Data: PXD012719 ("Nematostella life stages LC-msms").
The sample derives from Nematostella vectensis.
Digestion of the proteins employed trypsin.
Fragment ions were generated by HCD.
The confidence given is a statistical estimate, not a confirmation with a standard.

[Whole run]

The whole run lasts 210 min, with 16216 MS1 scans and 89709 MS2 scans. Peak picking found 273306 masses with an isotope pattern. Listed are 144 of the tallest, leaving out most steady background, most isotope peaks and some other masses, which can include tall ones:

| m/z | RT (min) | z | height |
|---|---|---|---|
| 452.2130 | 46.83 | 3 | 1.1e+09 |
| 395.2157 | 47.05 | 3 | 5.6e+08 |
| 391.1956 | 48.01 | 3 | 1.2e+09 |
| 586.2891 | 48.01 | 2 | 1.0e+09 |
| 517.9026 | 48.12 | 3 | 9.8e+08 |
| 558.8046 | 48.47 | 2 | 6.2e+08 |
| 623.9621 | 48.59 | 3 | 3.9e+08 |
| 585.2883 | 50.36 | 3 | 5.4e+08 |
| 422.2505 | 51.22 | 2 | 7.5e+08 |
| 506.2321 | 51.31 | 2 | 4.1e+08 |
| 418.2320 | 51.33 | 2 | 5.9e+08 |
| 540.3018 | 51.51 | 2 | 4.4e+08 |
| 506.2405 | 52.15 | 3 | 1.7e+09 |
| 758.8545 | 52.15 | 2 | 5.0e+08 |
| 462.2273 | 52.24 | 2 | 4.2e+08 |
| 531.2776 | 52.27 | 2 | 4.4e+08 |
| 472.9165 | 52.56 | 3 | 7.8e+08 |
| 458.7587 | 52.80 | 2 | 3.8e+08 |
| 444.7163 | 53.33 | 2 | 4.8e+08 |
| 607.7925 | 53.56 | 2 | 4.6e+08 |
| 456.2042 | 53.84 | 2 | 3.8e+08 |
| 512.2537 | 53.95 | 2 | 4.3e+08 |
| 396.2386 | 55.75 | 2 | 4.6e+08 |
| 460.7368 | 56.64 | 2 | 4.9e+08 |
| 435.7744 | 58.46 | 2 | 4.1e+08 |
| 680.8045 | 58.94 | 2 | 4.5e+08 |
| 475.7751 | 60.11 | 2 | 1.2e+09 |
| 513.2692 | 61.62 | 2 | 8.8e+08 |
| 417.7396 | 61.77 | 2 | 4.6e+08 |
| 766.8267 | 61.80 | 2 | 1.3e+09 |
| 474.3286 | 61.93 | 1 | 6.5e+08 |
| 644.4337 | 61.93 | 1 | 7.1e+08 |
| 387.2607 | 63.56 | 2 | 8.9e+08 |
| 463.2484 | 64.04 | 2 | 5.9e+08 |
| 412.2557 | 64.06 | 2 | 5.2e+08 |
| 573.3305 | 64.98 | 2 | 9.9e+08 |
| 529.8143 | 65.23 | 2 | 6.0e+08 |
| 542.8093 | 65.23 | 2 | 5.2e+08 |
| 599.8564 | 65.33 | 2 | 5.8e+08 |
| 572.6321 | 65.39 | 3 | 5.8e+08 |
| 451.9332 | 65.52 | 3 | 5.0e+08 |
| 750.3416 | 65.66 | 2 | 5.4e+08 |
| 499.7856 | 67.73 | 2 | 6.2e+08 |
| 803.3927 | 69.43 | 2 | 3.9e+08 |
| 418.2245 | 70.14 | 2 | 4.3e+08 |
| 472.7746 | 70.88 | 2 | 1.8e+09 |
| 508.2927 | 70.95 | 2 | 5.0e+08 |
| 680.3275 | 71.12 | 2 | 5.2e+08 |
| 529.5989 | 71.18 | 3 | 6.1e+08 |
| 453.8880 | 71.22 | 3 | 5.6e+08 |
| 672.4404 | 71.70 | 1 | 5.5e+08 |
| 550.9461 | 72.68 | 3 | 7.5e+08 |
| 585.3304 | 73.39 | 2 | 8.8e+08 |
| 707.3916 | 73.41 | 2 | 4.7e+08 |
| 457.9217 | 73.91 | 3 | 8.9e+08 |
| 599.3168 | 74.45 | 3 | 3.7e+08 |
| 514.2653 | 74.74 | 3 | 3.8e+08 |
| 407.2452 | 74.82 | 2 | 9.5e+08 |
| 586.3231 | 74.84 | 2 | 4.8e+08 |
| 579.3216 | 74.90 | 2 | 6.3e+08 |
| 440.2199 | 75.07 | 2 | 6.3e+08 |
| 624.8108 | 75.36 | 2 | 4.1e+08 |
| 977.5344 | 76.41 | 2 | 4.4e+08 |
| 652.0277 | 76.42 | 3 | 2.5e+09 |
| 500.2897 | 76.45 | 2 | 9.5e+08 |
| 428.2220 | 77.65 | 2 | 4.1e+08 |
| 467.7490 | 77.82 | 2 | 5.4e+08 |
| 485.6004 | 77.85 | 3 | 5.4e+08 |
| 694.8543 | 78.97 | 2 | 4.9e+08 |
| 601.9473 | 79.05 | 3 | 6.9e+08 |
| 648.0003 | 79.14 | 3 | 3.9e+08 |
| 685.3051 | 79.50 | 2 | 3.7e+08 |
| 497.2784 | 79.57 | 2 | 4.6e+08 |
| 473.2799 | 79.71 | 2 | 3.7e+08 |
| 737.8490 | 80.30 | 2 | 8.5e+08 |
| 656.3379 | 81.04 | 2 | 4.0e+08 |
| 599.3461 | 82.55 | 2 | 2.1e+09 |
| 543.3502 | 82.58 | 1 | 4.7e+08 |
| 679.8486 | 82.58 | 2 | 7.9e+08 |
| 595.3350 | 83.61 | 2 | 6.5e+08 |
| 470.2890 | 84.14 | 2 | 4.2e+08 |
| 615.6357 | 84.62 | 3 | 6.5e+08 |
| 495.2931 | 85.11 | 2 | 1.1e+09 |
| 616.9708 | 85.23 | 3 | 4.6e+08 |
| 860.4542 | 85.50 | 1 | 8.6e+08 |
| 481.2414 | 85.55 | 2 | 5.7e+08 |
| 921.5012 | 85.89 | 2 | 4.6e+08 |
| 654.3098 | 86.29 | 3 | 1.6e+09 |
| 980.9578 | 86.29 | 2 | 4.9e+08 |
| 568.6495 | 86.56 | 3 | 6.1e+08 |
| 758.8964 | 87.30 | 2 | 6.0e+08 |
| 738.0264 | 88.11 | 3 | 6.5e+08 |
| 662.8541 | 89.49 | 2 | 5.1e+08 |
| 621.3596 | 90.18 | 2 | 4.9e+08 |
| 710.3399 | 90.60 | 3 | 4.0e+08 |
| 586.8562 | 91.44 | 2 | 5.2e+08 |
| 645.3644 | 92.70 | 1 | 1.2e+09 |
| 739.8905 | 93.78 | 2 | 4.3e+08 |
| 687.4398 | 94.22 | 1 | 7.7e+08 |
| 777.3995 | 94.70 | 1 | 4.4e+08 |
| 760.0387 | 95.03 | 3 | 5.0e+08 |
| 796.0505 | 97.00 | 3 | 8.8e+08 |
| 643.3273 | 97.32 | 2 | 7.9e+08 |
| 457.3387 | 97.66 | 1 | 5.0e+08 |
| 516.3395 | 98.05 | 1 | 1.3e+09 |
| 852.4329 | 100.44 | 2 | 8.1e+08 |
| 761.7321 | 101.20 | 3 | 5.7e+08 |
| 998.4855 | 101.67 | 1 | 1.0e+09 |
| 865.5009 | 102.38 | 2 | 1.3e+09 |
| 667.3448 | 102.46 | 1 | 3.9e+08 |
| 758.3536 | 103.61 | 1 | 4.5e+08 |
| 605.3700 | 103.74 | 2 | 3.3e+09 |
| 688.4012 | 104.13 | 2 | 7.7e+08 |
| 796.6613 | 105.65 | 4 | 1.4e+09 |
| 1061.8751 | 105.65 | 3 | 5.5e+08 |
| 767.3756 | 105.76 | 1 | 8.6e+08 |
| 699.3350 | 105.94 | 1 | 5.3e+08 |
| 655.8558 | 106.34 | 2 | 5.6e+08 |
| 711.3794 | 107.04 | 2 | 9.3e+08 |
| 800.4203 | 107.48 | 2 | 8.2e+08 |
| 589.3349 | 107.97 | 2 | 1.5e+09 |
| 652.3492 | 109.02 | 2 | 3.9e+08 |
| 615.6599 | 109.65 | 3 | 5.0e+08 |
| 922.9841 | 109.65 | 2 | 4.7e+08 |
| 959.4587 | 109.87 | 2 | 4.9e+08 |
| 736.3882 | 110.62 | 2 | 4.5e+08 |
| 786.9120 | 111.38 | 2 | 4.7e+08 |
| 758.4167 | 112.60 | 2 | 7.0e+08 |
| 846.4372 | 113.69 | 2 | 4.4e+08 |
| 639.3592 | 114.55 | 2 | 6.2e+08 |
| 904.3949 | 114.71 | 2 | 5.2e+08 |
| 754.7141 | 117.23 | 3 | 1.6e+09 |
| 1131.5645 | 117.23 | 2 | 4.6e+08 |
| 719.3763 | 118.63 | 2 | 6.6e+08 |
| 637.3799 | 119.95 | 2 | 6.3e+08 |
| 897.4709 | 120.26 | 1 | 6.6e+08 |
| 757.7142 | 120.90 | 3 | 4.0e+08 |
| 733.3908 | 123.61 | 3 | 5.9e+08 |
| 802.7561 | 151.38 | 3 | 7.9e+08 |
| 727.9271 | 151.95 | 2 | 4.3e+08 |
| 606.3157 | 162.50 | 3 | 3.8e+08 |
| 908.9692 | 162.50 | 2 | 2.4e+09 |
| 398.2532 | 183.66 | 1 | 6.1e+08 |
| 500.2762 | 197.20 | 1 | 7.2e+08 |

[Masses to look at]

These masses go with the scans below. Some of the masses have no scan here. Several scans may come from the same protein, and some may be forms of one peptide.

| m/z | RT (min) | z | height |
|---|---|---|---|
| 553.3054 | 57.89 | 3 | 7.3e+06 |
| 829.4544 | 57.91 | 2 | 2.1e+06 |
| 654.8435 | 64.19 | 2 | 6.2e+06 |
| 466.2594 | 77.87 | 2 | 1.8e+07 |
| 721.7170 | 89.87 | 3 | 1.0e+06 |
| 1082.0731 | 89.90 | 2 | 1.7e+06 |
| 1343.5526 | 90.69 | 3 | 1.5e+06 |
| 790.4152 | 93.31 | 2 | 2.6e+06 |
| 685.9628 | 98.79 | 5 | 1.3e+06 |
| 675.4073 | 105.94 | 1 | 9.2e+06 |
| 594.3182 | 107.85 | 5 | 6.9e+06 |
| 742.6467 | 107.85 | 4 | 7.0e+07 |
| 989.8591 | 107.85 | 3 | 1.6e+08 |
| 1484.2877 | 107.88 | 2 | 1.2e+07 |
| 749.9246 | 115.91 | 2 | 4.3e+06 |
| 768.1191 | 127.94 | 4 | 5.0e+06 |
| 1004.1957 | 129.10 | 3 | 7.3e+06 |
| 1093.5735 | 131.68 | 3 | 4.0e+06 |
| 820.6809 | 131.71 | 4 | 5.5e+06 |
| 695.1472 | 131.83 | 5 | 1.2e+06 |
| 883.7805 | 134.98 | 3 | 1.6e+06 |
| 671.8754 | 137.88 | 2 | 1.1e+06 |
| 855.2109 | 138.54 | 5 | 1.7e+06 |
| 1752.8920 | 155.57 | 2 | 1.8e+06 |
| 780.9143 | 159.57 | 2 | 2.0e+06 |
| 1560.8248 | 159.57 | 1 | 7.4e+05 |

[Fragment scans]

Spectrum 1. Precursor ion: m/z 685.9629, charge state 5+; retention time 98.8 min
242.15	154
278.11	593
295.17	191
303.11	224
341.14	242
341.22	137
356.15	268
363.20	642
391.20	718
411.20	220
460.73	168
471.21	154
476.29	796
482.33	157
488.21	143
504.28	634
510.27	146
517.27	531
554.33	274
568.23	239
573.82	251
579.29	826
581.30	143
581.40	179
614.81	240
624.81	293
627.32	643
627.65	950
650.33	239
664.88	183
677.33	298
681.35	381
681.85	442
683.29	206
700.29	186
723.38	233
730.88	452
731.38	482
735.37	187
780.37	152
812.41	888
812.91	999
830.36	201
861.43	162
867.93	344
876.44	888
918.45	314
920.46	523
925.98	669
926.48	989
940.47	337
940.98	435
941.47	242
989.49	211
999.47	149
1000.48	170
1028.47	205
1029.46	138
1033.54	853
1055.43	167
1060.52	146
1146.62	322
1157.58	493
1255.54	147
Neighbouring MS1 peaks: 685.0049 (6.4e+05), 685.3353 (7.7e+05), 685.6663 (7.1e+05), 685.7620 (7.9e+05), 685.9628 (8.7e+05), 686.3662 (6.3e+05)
Peak identities:
y8 861.43
y9 918.45
y10 989.49
y11 1060.52
y12 1157.58
y12^2 579.29
y13^2 614.81
y14^2 650.33
y22^2 940.47
y22^3 627.32
b9 920.46
b9^2 460.73
b10 1033.54
b10^2 517.27
b11 1146.62
b11^2 573.82
y15-NH3^2 677.33
internal AVA 242.15
internal PGAGGA 411.20
y22^3 13C 627.65
y22^2 13C 940.98
Peptide matches:
1) ALQGHNIADLILSAGAPGAGGAVAAAPAAGGEAKAEEK selected as M+1 (0.90)
Source protein: Large ribosomal subunit protein P1 (NEMVEDRAFT_v1g186829, A7S837)

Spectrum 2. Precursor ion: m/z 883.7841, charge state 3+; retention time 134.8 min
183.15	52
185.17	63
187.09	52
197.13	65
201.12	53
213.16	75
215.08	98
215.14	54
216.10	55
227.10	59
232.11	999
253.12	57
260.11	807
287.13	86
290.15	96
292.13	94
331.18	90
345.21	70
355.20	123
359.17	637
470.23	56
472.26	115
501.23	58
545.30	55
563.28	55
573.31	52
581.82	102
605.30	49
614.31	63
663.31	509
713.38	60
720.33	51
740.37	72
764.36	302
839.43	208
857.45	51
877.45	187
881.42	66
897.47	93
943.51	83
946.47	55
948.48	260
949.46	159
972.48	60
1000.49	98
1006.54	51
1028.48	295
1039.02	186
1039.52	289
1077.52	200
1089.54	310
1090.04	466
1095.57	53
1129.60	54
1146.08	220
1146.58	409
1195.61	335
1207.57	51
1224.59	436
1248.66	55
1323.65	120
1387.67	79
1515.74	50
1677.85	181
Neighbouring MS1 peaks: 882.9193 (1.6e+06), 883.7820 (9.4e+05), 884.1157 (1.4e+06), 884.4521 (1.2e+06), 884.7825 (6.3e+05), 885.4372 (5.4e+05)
Peak identities:
y2 290.15
y5 663.31
y6 764.36
y7 877.45
y8 948.48
y9 1077.52
y10 1224.59
y11 1323.65
y14 1677.85
y14^2 839.43
y16^2 946.47
y18^2 1039.02
y19^2 1089.54
y20^2 1146.08
y21^2 1195.61
b2 260.11
b3 359.17
b4 472.26
b5 573.31
b8 857.45
b9 972.48
b13^2 713.38
y10-NH3 1207.57
a2 232.11
a3 331.18
internal VI-CO 185.17
internal IT-H2O 197.13
internal VI 213.16
internal IT 215.14
internal PE 227.10
internal TGQ 287.13
internal PEK 355.20
internal DPEK 470.23
y18^2 13C 1039.52
y19^2 13C 1090.04
y20^2 13C 1146.58
Peptide matches:
1) C(cam)VVITGQVDPEKVFEALTPFEDR (0.99)
Source protein: Peptidase M16 C-terminal domain-containing protein (NEMVEDRAFT_v1g246739, A7SQB7)

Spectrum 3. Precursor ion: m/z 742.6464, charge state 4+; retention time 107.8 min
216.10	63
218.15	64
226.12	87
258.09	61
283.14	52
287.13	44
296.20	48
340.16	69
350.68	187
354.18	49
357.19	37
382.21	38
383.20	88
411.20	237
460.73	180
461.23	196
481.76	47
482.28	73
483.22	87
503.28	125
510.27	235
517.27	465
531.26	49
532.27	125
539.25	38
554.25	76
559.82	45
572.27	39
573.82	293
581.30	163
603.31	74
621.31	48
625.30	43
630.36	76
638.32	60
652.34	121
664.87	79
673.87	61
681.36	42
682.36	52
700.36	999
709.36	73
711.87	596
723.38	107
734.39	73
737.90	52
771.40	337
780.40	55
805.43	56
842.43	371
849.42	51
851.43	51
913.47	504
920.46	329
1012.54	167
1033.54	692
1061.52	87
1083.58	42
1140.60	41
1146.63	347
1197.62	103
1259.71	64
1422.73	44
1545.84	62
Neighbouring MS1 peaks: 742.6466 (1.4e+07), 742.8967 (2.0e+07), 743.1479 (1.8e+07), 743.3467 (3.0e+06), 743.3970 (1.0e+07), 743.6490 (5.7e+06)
Peak identities:
y2 218.15
y5 461.23
y6 532.27
y7 603.31
y8 700.36
y8^2 350.68
y9 771.40
y10 842.43
y11 913.47
y12 1012.54
y13 1083.58
y14 1140.60
y15 1197.62
y18 1422.73
y18^2 711.87
b6 621.31
b7 734.39
b8 805.43
b9 920.46
b9^2 460.73
b10 1033.54
b10^2 517.27
b11 1146.63
b11^2 573.82
b12 1259.71
b12^2 630.36
b13^2 673.87
b15^2 737.90
b16 1545.84
y8-H2O 682.36
b13-H2O^2 664.87
internal SAG 216.10
internal GAP 226.12
internal GAPG 283.14
internal SAGA 287.13
internal PGAGG 340.16
internal PAAGG 354.18
internal PGAGGA 411.20
internal PAAGGE 483.22
Peptide matches:
1) ALQGHNIADLILSAGAPGAGGAVAAAPAAGGEAK (0.99)
Source protein: Large ribosomal subunit protein P1 (NEMVEDRAFT_v1g186829, A7S837)

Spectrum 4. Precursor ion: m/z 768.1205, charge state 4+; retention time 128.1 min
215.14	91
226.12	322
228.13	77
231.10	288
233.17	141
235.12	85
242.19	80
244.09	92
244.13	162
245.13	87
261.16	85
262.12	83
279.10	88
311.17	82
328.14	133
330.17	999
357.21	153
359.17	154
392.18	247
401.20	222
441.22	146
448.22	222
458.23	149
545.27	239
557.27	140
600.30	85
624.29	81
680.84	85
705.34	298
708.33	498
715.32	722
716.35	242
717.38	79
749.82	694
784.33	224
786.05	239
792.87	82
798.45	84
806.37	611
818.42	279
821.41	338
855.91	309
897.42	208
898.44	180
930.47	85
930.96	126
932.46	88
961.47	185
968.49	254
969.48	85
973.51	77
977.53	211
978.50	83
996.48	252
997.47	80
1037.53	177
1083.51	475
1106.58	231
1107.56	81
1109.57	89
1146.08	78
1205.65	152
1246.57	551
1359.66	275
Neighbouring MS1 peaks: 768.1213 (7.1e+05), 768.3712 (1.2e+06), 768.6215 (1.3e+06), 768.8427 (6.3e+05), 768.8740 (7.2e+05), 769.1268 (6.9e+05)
Peak identities:
y4 458.23
y5 545.27
y6 708.33
y7 821.41
y8 968.49
y9 1083.51
y10 1246.57
y11 1359.66
b2 244.13
b3 357.21
b5 600.30
b6 715.32
b13^2 749.82
b14^2 806.37
b15^2 855.91
b2-H2O 226.12
b4-NH3^2 235.12
internal FL-CO 233.17
internal KI 242.19
internal EN 244.09
internal FL 261.16
internal YD 279.10
internal IYD 392.18
Peptide matches:
1) DKIENDPHDTFADLVIYDFLYSHSSK (0.99)
Source protein: Peptidase M16 C-terminal domain-containing protein (NEMVEDRAFT_v1g246739, A7SQB7)

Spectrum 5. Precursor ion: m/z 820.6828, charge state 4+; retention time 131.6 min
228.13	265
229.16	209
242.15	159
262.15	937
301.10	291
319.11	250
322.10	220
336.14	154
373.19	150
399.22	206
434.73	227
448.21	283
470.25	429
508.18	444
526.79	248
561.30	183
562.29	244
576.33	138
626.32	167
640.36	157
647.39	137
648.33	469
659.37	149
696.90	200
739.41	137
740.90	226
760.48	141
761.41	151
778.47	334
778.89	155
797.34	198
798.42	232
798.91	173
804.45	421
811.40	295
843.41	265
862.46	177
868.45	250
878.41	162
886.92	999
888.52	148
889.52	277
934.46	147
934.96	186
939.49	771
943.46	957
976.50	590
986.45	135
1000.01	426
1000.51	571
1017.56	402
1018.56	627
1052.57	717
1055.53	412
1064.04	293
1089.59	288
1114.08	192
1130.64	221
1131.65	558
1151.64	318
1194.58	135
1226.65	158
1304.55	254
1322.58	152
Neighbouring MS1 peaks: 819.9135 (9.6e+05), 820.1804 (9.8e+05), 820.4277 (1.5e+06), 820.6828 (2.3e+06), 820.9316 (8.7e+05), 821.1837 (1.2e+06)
Peak identities:
y2 262.15
y4 448.21
y5 561.30
y6 648.33
y7 761.41
y8 862.46
y9 976.50
y10 1089.59
y11 1226.65
y14^2 778.89
y15^2 843.41
y16^2 886.92
y17^2 943.46
y18^2 1000.01
y19^2 1064.04
b6 626.32
b7 739.41
b8 868.45
b8^2 434.73
b9 939.49
b9^2 470.25
b10 1052.57
b10^2 526.79
b11 1151.64
b11^2 576.33
b12^2 640.36
b13^2 696.90
y16-NH3^2 878.41
y17-H2O^2 934.46
y17-NH3^2 934.96
y19-NH3^2 1055.53
internal VQ 228.13
internal QL 242.15
y18^2 13C 1000.51
Peptide matches:
1) KNPNATLEALVQLISEENSHINTLSIADSR selected as M+2 (0.99)
Source protein: Uncharacterized protein (NEMVEDRAFT_v1g81393, A7RHG4)

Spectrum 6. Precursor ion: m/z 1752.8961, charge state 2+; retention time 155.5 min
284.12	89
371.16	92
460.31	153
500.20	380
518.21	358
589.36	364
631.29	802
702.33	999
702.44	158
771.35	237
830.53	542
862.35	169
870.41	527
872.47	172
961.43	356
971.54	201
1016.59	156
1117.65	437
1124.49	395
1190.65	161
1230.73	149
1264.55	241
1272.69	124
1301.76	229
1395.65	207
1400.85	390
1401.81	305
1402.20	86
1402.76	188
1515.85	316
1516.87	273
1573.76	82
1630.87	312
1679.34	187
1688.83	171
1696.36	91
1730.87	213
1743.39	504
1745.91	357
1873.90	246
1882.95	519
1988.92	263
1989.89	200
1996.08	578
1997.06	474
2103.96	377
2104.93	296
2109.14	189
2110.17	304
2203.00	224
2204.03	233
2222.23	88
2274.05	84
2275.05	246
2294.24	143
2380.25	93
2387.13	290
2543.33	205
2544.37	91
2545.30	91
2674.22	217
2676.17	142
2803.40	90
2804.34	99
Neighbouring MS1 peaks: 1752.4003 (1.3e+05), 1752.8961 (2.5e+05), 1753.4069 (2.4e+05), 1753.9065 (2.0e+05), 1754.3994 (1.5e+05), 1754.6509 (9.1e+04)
Peak identities: no ion series assigned
Peptide matches: unknown

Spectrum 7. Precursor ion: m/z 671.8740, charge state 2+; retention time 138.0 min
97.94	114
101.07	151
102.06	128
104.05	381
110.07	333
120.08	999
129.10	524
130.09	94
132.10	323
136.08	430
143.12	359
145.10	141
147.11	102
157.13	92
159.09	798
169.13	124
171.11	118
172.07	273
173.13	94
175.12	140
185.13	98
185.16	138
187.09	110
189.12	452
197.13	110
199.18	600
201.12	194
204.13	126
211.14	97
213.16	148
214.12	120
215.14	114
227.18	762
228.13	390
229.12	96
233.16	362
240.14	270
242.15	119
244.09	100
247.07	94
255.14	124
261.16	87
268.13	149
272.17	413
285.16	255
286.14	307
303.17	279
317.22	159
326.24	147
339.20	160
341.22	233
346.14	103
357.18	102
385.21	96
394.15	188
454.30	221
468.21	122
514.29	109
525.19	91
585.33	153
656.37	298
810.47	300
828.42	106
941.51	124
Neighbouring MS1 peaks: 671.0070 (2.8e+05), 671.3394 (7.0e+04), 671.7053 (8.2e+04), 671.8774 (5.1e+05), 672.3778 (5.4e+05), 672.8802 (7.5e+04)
Peak identities:
y1 132.10
y2 189.12
y3 303.17
b2 227.18
b3 326.24
b4 454.30
b7 810.47
b8 941.51
y2-H2O 171.11
y3-H2O 285.16
y3-NH3 286.14
y4-NH3 385.21
a2 199.18
internal IVQ 341.22
internal DMV 346.14
internal LQD 357.18
imm(Q) 101.07
imm(M) 104.05
Peptide matches:
1) LIVQLQDMVNGL (0.99)
Source protein: Uncharacterized protein (NEMVEDRAFT_v1g81393, A7RHG4)

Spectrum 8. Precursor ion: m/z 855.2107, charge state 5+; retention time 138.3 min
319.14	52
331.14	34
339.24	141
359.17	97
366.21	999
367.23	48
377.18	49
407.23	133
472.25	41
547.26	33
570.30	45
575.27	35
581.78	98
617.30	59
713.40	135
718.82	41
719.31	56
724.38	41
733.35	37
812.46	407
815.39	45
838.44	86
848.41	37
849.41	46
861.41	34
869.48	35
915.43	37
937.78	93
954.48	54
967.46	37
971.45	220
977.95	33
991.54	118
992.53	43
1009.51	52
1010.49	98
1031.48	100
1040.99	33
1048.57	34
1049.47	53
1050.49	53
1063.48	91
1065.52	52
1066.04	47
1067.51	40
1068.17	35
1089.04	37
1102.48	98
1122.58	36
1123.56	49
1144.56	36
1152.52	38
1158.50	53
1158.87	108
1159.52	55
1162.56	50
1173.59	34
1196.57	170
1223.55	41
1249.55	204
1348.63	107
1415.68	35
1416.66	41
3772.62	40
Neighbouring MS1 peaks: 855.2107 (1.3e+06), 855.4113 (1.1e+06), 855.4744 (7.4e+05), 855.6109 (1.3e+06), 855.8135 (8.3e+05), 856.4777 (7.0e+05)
Peak identities:
y3 407.23
y4 570.30
y8 971.45
y9 1102.48
y10 1249.55
y11 1348.63
y20^2 1173.59
y28^3 1067.51
b4 367.23
b16^2 848.41
y17-NH3^2 1031.48
a4 339.24
Peptide matches:
1) GPLVNGFLC(cam)LATEAHDDDGLPHTLEHLVFMGSEQYPYK selected as M+1 (0.75)
2) GPLVN(deam)GFLC(cam)LATEAHDDDGLPHTLEHLVFMGSEQYPYK (0.10)
Source protein: Peptidase M16 C-terminal domain-containing protein (NEMVEDRAFT_v1g246739, A7SQB7)

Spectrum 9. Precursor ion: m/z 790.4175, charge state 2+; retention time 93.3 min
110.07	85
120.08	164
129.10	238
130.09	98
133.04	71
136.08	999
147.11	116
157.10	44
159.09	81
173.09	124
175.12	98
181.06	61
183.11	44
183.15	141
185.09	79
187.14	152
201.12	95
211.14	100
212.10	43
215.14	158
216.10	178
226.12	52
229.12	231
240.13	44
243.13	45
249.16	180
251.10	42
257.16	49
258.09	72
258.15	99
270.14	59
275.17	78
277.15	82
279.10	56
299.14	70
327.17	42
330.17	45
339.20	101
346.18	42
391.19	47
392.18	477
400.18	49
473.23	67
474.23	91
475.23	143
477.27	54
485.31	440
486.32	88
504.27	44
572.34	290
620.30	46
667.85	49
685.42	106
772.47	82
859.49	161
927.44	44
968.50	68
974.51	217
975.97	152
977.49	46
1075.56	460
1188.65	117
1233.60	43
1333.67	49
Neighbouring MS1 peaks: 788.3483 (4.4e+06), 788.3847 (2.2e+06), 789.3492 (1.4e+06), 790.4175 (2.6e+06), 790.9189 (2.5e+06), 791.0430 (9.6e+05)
Peak identities:
y1 147.11
y2 275.17
y4 485.31
y5 572.34
y6 685.42
y8 859.49
y9 974.51
y10 1075.56
y11 1188.65
b2 229.12
b3 392.18
y1-H2O 129.10
y1-NH3 130.09
y2-H2O 257.16
y2-NH3 258.15
y12-NH3^2 667.85
a2 201.12
internal SP-CO 157.10
internal PL-CO 183.15
internal SP 185.09
internal LT-CO 187.14
internal PL 211.14
internal LT 215.14
internal YL-CO 249.16
internal DY-CO 251.10
internal YL 277.15
internal DY 279.10
internal LTD 330.17
internal PLQ 339.20
imm(Y) 136.08
Peptide matches:
1) LDYLTDSSISPLQK (0.99)
Source protein: Peptidase M16 C-terminal domain-containing protein (NEMVEDRAFT_v1g246739, A7SQB7)

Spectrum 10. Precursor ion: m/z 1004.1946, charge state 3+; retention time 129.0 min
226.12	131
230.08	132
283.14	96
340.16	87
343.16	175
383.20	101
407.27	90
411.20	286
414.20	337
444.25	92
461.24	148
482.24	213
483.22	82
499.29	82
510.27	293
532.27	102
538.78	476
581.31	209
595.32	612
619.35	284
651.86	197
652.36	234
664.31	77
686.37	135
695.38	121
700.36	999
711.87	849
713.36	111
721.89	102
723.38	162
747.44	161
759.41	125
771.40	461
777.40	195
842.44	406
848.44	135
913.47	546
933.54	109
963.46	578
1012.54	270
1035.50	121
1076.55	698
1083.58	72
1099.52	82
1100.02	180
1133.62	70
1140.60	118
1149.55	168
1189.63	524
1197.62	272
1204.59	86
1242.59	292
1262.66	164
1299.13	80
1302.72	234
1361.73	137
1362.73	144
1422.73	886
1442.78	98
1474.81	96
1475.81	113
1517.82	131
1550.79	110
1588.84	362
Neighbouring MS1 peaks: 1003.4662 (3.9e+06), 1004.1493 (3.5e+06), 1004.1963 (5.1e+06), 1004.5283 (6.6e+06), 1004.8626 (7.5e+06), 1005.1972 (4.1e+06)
Peak identities:
y5 461.24
y6 532.27
y8 700.36
y9 771.40
y10 842.44
y11 913.47
y12 1012.54
y13 1083.58
y14 1140.60
y15 1197.62
y18 1422.73
y18^2 711.87
y20 1550.79
b6 664.31
b7 777.40
b8 848.44
b9 963.46
b9^2 482.24
b10 1076.55
b10^2 538.78
b11 1189.63
b11^2 595.32
b12 1302.72
b12^2 651.86
b13^2 695.38
b15 1517.82
b15^2 759.41
b16 1588.84
b13-H2O^2 686.37
b14-H2O 1442.78
b14-H2O^2 721.89
internal GAP 226.12
internal GAPG 283.14
internal PGAGG 340.16
internal PGAGGA 411.20
internal NIAD 414.20
internal PAAGGE 483.22
Peptide matches:
1) (carb)-ALQGHNIADLILSAGAPGAGGAVAAAPAAGGEAK (0.30)
Source protein: Large ribosomal subunit protein P1 (NEMVEDRAFT_v1g186829, A7S837), if the peptide is right

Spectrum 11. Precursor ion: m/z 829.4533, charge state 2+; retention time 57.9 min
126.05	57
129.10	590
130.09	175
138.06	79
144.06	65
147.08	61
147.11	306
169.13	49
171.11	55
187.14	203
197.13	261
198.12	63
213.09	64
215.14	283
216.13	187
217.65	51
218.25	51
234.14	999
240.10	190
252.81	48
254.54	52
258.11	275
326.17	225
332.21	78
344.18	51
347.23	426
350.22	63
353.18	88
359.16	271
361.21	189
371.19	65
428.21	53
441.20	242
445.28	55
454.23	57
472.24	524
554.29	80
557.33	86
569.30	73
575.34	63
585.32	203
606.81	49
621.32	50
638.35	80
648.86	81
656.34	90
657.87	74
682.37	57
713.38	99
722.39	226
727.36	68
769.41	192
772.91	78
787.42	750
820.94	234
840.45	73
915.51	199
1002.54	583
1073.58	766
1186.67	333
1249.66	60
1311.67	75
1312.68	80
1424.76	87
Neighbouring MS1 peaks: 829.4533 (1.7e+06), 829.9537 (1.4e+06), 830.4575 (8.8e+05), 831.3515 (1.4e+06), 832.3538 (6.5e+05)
Peak identities:
y1 147.11
y2 234.14
y3 347.23
y5 575.34
y7 787.42
y8 915.51
y9 1002.54
y10 1073.58
y11 1186.67
y12^2 657.87
y13^2 722.39
y14^2 772.91
b2 215.14
b3 344.18
b4 472.24
b5 585.32
b11^2 606.81
b12 1311.67
b12^2 656.34
b13 1424.76
y1-H2O 129.10
y1-NH3 130.09
y2-H2O 216.13
y5-H2O 557.33
y7-H2O 769.41
y12-H2O^2 648.86
y13-H2O^2 713.38
b2-H2O 197.13
b3-H2O 326.17
b4-H2O 454.23
b6-H2O 638.35
a2 187.14
parent-NH3^2 820.94
internal PD 213.09
internal EQ-H2O 240.10
internal EQ 258.11
internal EQL-H2O 353.18
internal TEQ 359.16
internal EQL 371.19
internal SKPD 428.21
internal PDEV 441.20
internal PDEVI 554.29
b12 13C 1312.68
Peptide matches:
1) LTEQLASKPDEVISK (0.99)
Source protein: Peptidase M16 C-terminal domain-containing protein (NEMVEDRAFT_v1g246739, A7SQB7)

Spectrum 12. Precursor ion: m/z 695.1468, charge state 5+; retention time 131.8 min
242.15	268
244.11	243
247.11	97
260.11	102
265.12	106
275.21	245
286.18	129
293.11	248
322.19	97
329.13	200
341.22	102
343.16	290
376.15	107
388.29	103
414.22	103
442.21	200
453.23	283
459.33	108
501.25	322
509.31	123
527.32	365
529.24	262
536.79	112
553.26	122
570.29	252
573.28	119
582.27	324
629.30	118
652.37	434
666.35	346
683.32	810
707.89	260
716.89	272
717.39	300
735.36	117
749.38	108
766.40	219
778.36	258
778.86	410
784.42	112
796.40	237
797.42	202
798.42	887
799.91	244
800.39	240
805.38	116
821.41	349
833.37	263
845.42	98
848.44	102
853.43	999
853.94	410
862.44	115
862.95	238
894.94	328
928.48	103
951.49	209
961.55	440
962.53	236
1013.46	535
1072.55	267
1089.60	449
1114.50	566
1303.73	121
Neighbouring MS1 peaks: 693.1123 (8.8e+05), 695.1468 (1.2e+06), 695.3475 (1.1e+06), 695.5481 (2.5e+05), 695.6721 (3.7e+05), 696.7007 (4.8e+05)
Peak identities:
y2 275.21
y3 388.29
y4 459.33
y8 961.55
y9 1089.60
y11 1303.73
y11^2 652.37
y12^2 716.89
y13^2 798.42
y14^2 862.44
b3 341.22
b5 570.29
b7 784.42
y9-NH3^2 536.79
y12-H2O^2 707.89
y14-NH3^2 853.94
b5-NH3 553.26
b6-NH3 666.35
b7-H2O 766.40
b13-H2O^2 735.36
b14-NH3^2 800.39
internal LDN 343.16
y12^2 13C 717.39
Peptide matches:
1) QVLDNLTMEKSDLEMQYETLQEELMALKK selected as M+1 (0.70)
2) QVLDNLTMEKSDLEMQ(deam)YETLQEELMALKK (0.15)
Source protein: Keratin, type I cytoskeletal 9 (KRT9, P35527, Homo sapiens) (or a close relative), a common contaminant

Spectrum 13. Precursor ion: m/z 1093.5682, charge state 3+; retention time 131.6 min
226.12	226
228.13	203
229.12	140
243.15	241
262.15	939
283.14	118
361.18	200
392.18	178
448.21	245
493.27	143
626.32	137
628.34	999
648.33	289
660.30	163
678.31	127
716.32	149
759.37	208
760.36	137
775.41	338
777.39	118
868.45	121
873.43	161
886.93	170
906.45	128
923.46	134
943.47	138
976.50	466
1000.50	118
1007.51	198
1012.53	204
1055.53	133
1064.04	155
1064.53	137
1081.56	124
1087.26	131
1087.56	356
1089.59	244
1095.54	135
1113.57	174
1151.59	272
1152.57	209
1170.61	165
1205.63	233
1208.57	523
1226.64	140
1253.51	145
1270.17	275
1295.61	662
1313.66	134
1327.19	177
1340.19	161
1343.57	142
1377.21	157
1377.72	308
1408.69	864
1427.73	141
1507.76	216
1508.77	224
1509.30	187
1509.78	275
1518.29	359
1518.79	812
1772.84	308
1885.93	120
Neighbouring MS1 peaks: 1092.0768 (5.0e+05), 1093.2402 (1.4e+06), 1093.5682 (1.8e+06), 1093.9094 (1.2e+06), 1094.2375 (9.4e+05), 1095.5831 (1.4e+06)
Peak identities:
y2 262.15
y4 448.21
y6 648.33
y9 976.50
y10 1089.59
y11 1226.64
y12 1313.66
y13 1427.73
y16 1772.84
y16^2 886.93
y17 1885.93
y17^2 943.47
y19^2 1064.04
y20^2 1113.57
y22^2 1205.63
y25^2 1377.21
y28^2 1518.29
y28^3 1012.53
b2 243.15
b6 626.32
b8 868.45
b21^2 1151.59
b28^2 1508.77
y19-NH3^2 1055.53
y28-H2O^2 1509.30
y28-NH3^2 1509.78
b2-NH3 226.12
parent-NH3^3 1087.56
internal VQ 228.13
internal PNA 283.14
y28^2 13C 1518.79
Peptide matches:
1) KNPNATLEALVQLISEENSHINTLSIADSR selected as M+1 (0.85)
2) KNPNATLEALVQ(deam)LISEENSHINTLSIADSR (0.10)
Source protein: Uncharacterized protein (NEMVEDRAFT_v1g81393, A7RHG4)

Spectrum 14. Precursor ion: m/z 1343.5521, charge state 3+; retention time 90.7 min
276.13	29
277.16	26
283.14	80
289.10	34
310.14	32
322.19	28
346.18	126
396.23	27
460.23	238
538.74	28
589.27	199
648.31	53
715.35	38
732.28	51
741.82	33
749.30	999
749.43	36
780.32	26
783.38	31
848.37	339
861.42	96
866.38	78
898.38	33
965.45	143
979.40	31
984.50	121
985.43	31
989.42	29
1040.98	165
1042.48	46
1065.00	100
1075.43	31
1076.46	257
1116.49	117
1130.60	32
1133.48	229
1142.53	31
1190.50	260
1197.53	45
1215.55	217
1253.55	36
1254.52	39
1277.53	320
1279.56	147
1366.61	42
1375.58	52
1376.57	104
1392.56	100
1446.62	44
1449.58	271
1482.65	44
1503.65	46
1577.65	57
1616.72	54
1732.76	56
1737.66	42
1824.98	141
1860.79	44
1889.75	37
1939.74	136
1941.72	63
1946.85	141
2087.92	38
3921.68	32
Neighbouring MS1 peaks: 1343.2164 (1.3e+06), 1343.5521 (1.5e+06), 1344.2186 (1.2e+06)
Peak identities: no ion series assigned
Peptide matches: not identified

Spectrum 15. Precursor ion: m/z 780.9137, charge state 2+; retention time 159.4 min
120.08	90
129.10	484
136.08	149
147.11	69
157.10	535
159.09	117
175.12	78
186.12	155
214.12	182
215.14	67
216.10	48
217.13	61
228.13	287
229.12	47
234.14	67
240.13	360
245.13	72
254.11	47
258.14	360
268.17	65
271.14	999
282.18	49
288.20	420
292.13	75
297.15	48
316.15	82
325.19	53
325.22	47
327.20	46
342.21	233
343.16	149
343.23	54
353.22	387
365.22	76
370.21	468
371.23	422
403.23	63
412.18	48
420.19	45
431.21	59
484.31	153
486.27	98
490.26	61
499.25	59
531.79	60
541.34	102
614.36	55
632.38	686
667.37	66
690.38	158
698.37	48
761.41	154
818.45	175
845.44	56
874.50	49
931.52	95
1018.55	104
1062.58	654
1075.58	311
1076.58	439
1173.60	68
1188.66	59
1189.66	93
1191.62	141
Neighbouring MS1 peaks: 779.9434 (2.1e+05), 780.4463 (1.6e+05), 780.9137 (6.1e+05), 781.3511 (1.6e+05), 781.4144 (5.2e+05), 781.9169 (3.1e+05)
Peak identities:
y1 147.11
y3 365.22
y6 632.38
y7 818.45
y9 1062.58
y9^2 531.79
y10 1191.62
b1 157.10
b2 271.14
b3 370.21
b4 499.25
y10-H2O 1173.60
b2-NH3 254.11
a1 129.10
a3 342.21
internal NV-CO 186.12
internal NV 214.12
internal PF-CO 217.13
internal VE 229.12
internal PF 245.13
internal PGL 268.17
internal NVE 343.16
internal PFW 431.21
internal PGLFA 486.27
internal PFWPGL 698.37
imm(F) 120.08
imm(W) 159.09
Peptide matches:
1) (carb)-INVEPFWPGLFAK (0.90)
Source protein: Large ribosomal subunit protein P1 (NEMVEDRAFT_v1g186829, A7S837)

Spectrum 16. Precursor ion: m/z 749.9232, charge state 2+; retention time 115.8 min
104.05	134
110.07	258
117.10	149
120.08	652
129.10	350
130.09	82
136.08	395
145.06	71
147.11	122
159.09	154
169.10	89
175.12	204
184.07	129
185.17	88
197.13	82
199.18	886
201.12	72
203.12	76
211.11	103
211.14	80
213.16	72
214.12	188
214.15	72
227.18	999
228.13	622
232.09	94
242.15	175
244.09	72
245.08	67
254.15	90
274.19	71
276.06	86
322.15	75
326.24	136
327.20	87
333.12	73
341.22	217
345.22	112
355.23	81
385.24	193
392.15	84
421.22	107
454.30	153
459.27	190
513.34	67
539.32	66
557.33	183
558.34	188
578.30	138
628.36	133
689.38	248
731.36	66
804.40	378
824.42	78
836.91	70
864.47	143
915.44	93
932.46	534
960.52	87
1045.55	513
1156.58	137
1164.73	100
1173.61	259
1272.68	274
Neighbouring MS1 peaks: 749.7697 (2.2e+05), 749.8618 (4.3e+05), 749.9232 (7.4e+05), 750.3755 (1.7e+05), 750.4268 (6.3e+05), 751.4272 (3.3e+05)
Against scan 7, the neutral mass is about 156.10 Da heavier. Recurring here: that scan's b2, b3 and b4. Moved by the same mass: that scan's y2 to 345.22 (y3 here), y3 to 459.27 (y4 here).
Peak identities:
y1 175.12
y3 345.22
y4 459.27
y5 558.34
y6 689.38
y7 804.40
y8 932.46
y9 1045.55
y10 1173.61
y11 1272.68
b2 227.18
b3 326.24
b4 454.30
y8-NH3 915.44
y10-NH3 1156.58
y10-H2O^2 578.30
a2 199.18
internal IV-CO 185.17
internal IV 213.16
internal VN 214.12
internal QL-CO 214.15
internal VQ 228.13
internal QL 242.15
internal QD 244.09
internal IVQ 341.22
imm(M) 104.05
Peptide matches:
1) LIVQLQDMVNGLR (0.99)
Source protein: Uncharacterized protein (NEMVEDRAFT_v1g81393, A7RHG4)

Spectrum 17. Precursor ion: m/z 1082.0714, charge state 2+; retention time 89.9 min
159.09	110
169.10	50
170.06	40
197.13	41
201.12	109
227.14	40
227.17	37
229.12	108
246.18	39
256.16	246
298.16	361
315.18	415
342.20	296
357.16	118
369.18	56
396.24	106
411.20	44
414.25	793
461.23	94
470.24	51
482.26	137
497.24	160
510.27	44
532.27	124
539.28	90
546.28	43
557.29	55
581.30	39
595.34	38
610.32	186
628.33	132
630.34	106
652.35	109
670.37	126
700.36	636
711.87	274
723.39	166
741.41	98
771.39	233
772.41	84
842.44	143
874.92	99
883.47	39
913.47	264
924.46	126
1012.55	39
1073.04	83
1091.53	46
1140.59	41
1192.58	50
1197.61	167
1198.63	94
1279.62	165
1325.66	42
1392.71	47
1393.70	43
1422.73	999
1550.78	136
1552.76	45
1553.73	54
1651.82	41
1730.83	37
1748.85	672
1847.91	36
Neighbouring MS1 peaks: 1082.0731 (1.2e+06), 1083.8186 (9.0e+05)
Relative to scan 3, the neutral mass is about 804.43 Da lighter. Recurring here: scan 3's y9, y10, y11, y12, y14, y15, y18 and y18^2. Moved by the same mass: that scan's b10 to 229.12 (b2 here), b11 to 342.20 (b3 here), b16 to 741.41 (b8 here).
Peak identities:
y5 461.23
y6 532.27
y8 700.36
y9 771.39
y10 842.44
y11 913.47
y12 1012.55
y14 1140.59
y15 1197.61
y17 1325.66
y18 1422.73
y18^2 711.87
y20 1550.78
b2 229.12
b3 342.20
b7 670.37
b8 741.41
b6-H2O 595.34
a2 201.12
internal AP 169.10
internal LI 227.17
internal PGAGGA 411.20
Peptide matches:
1) DLILSAGAPGAGGAVAAAPAAGGEAK (0.99)
Source protein: Large ribosomal subunit protein P1 (NEMVEDRAFT_v1g186829, A7S837)

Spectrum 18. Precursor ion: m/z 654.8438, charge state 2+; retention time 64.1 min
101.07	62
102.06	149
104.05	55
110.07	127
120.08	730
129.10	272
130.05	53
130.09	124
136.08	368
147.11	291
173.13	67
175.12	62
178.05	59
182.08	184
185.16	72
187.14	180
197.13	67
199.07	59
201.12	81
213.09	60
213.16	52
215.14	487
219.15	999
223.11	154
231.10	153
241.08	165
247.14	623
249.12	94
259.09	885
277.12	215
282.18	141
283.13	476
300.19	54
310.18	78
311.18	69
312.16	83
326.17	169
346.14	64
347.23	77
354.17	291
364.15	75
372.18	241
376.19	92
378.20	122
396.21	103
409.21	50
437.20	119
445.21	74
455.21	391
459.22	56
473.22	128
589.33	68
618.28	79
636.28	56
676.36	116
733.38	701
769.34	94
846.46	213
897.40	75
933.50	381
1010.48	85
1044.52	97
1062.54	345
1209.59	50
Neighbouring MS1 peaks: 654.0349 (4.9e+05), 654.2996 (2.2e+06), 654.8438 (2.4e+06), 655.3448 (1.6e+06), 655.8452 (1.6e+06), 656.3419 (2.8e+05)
Peak identities:
y1 147.11
y3 347.23
y5 589.33
y6 676.36
y7 733.38
y8 846.46
y9 933.50
y10 1062.54
b2 247.14
b3 376.19
y1-H2O 129.10
y1-NH3 130.09
y10-H2O 1044.52
b4-H2O 445.21
a2 219.15
internal SL-CO 173.13
internal SL 201.12
internal FE-CO 249.12
internal FE 277.12
internal FES-H2O 346.14
internal FES 364.15
imm(Q) 101.07
imm(E) 102.06
imm(F) 120.08
Peptide matches:
1) VFESLGSNQSIK (0.99)
Source protein: Uncharacterized protein (NEMVEDRAFT_v1g81393, A7RHG4)

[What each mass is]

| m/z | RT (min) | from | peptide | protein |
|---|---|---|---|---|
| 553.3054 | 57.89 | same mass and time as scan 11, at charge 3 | LTEQLASKPDEVISK | Peptidase M16 C-terminal domain-containing protein (A7SQB7) |
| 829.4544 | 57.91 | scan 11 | LTEQLASKPDEVISK | Peptidase M16 C-terminal domain-containing protein (A7SQB7) |
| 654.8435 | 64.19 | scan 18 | VFESLGSNQSIK | Uncharacterized protein (A7RHG4) |
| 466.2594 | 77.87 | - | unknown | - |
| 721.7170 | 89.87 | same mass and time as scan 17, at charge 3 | DLILSAGAPGAGGAVAAAPAAGGEAK | Large ribosomal subunit protein P1 (A7S837) |
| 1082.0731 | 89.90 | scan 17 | DLILSAGAPGAGGAVAAAPAAGGEAK | Large ribosomal subunit protein P1 (A7S837) |
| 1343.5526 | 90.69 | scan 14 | unknown | - |
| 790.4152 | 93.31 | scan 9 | LDYLTDSSISPLQK | Peptidase M16 C-terminal domain-containing protein (A7SQB7) |
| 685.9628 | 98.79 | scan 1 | ALQGHNIADLILSAGAPGAGGAVAAAPAAGGEAKAEEK selected as M+1 | Large ribosomal subunit protein P1 (A7S837) |
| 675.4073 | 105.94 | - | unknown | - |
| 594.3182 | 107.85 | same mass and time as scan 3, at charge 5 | ALQGHNIADLILSAGAPGAGGAVAAAPAAGGEAK | Large ribosomal subunit protein P1 (A7S837) |
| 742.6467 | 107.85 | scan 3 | ALQGHNIADLILSAGAPGAGGAVAAAPAAGGEAK | Large ribosomal subunit protein P1 (A7S837) |
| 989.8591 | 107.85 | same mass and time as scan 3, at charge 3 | ALQGHNIADLILSAGAPGAGGAVAAAPAAGGEAK | Large ribosomal subunit protein P1 (A7S837) |
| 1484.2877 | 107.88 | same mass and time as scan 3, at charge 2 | ALQGHNIADLILSAGAPGAGGAVAAAPAAGGEAK | Large ribosomal subunit protein P1 (A7S837) |
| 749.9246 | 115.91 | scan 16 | LIVQLQDMVNGLR | Uncharacterized protein (A7RHG4) |
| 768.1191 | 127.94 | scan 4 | DKIENDPHDTFADLVIYDFLYSHSSK | Peptidase M16 C-terminal domain-containing protein (A7SQB7) |
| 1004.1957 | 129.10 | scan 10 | (carb)-ALQGHNIADLILSAGAPGAGGAVAAAPAAGGEAK (only a guess) | Large ribosomal subunit protein P1 (A7S837), if the peptide is right |
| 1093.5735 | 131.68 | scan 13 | KNPNATLEALVQLISEENSHINTLSIADSR selected as M+1 | Uncharacterized protein (A7RHG4) |
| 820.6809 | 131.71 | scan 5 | KNPNATLEALVQLISEENSHINTLSIADSR selected as M+2 | Uncharacterized protein (A7RHG4) |
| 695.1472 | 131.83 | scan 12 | QVLDNLTMEKSDLEMQYETLQEELMALKK selected as M+1 (uncertain) | KRT9 of Homo sapiens (or a close relative), a contaminant |
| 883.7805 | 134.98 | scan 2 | C(cam)VVITGQVDPEKVFEALTPFEDR | Peptidase M16 C-terminal domain-containing protein (A7SQB7) |
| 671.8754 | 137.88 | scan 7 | LIVQLQDMVNGL | Uncharacterized protein (A7RHG4) |
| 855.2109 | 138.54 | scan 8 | GPLVNGFLC(cam)LATEAHDDDGLPHTLEHLVFMGSEQYPYK selected as M+1 (uncertain) | Peptidase M16 C-terminal domain-containing protein (A7SQB7) |
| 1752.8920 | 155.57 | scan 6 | unknown | - |
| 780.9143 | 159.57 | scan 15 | (carb)-INVEPFWPGLFAK | Large ribosomal subunit protein P1 (A7S837) |
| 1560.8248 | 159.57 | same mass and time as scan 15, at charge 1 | (carb)-INVEPFWPGLFAK | Large ribosomal subunit protein P1 (A7S837) |

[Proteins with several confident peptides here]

- Scans 1, 3, 15 and 17: 4 peptides of Large ribosomal subunit protein P1 (NEMVEDRAFT_v1g186829, A7S837). These scans cover residues 37-87 of its 110 residues. Scan 10 may belong here too.
- Scans 2, 4, 8, 9 and 11: 5 peptides of Peptidase M16 C-terminal domain-containing protein (NEMVEDRAFT_v1g246739, A7SQB7). These scans cover residues 38-75, 249-271, 334-347, 423-448 and 751-765 of its 1084 residues.
- Scans 5, 7, 13, 16 and 18: 4 peptides of Uncharacterized protein (NEMVEDRAFT_v1g81393, A7RHG4). These scans cover residues 88-99, 110-139 and 278-290 of its 320 residues.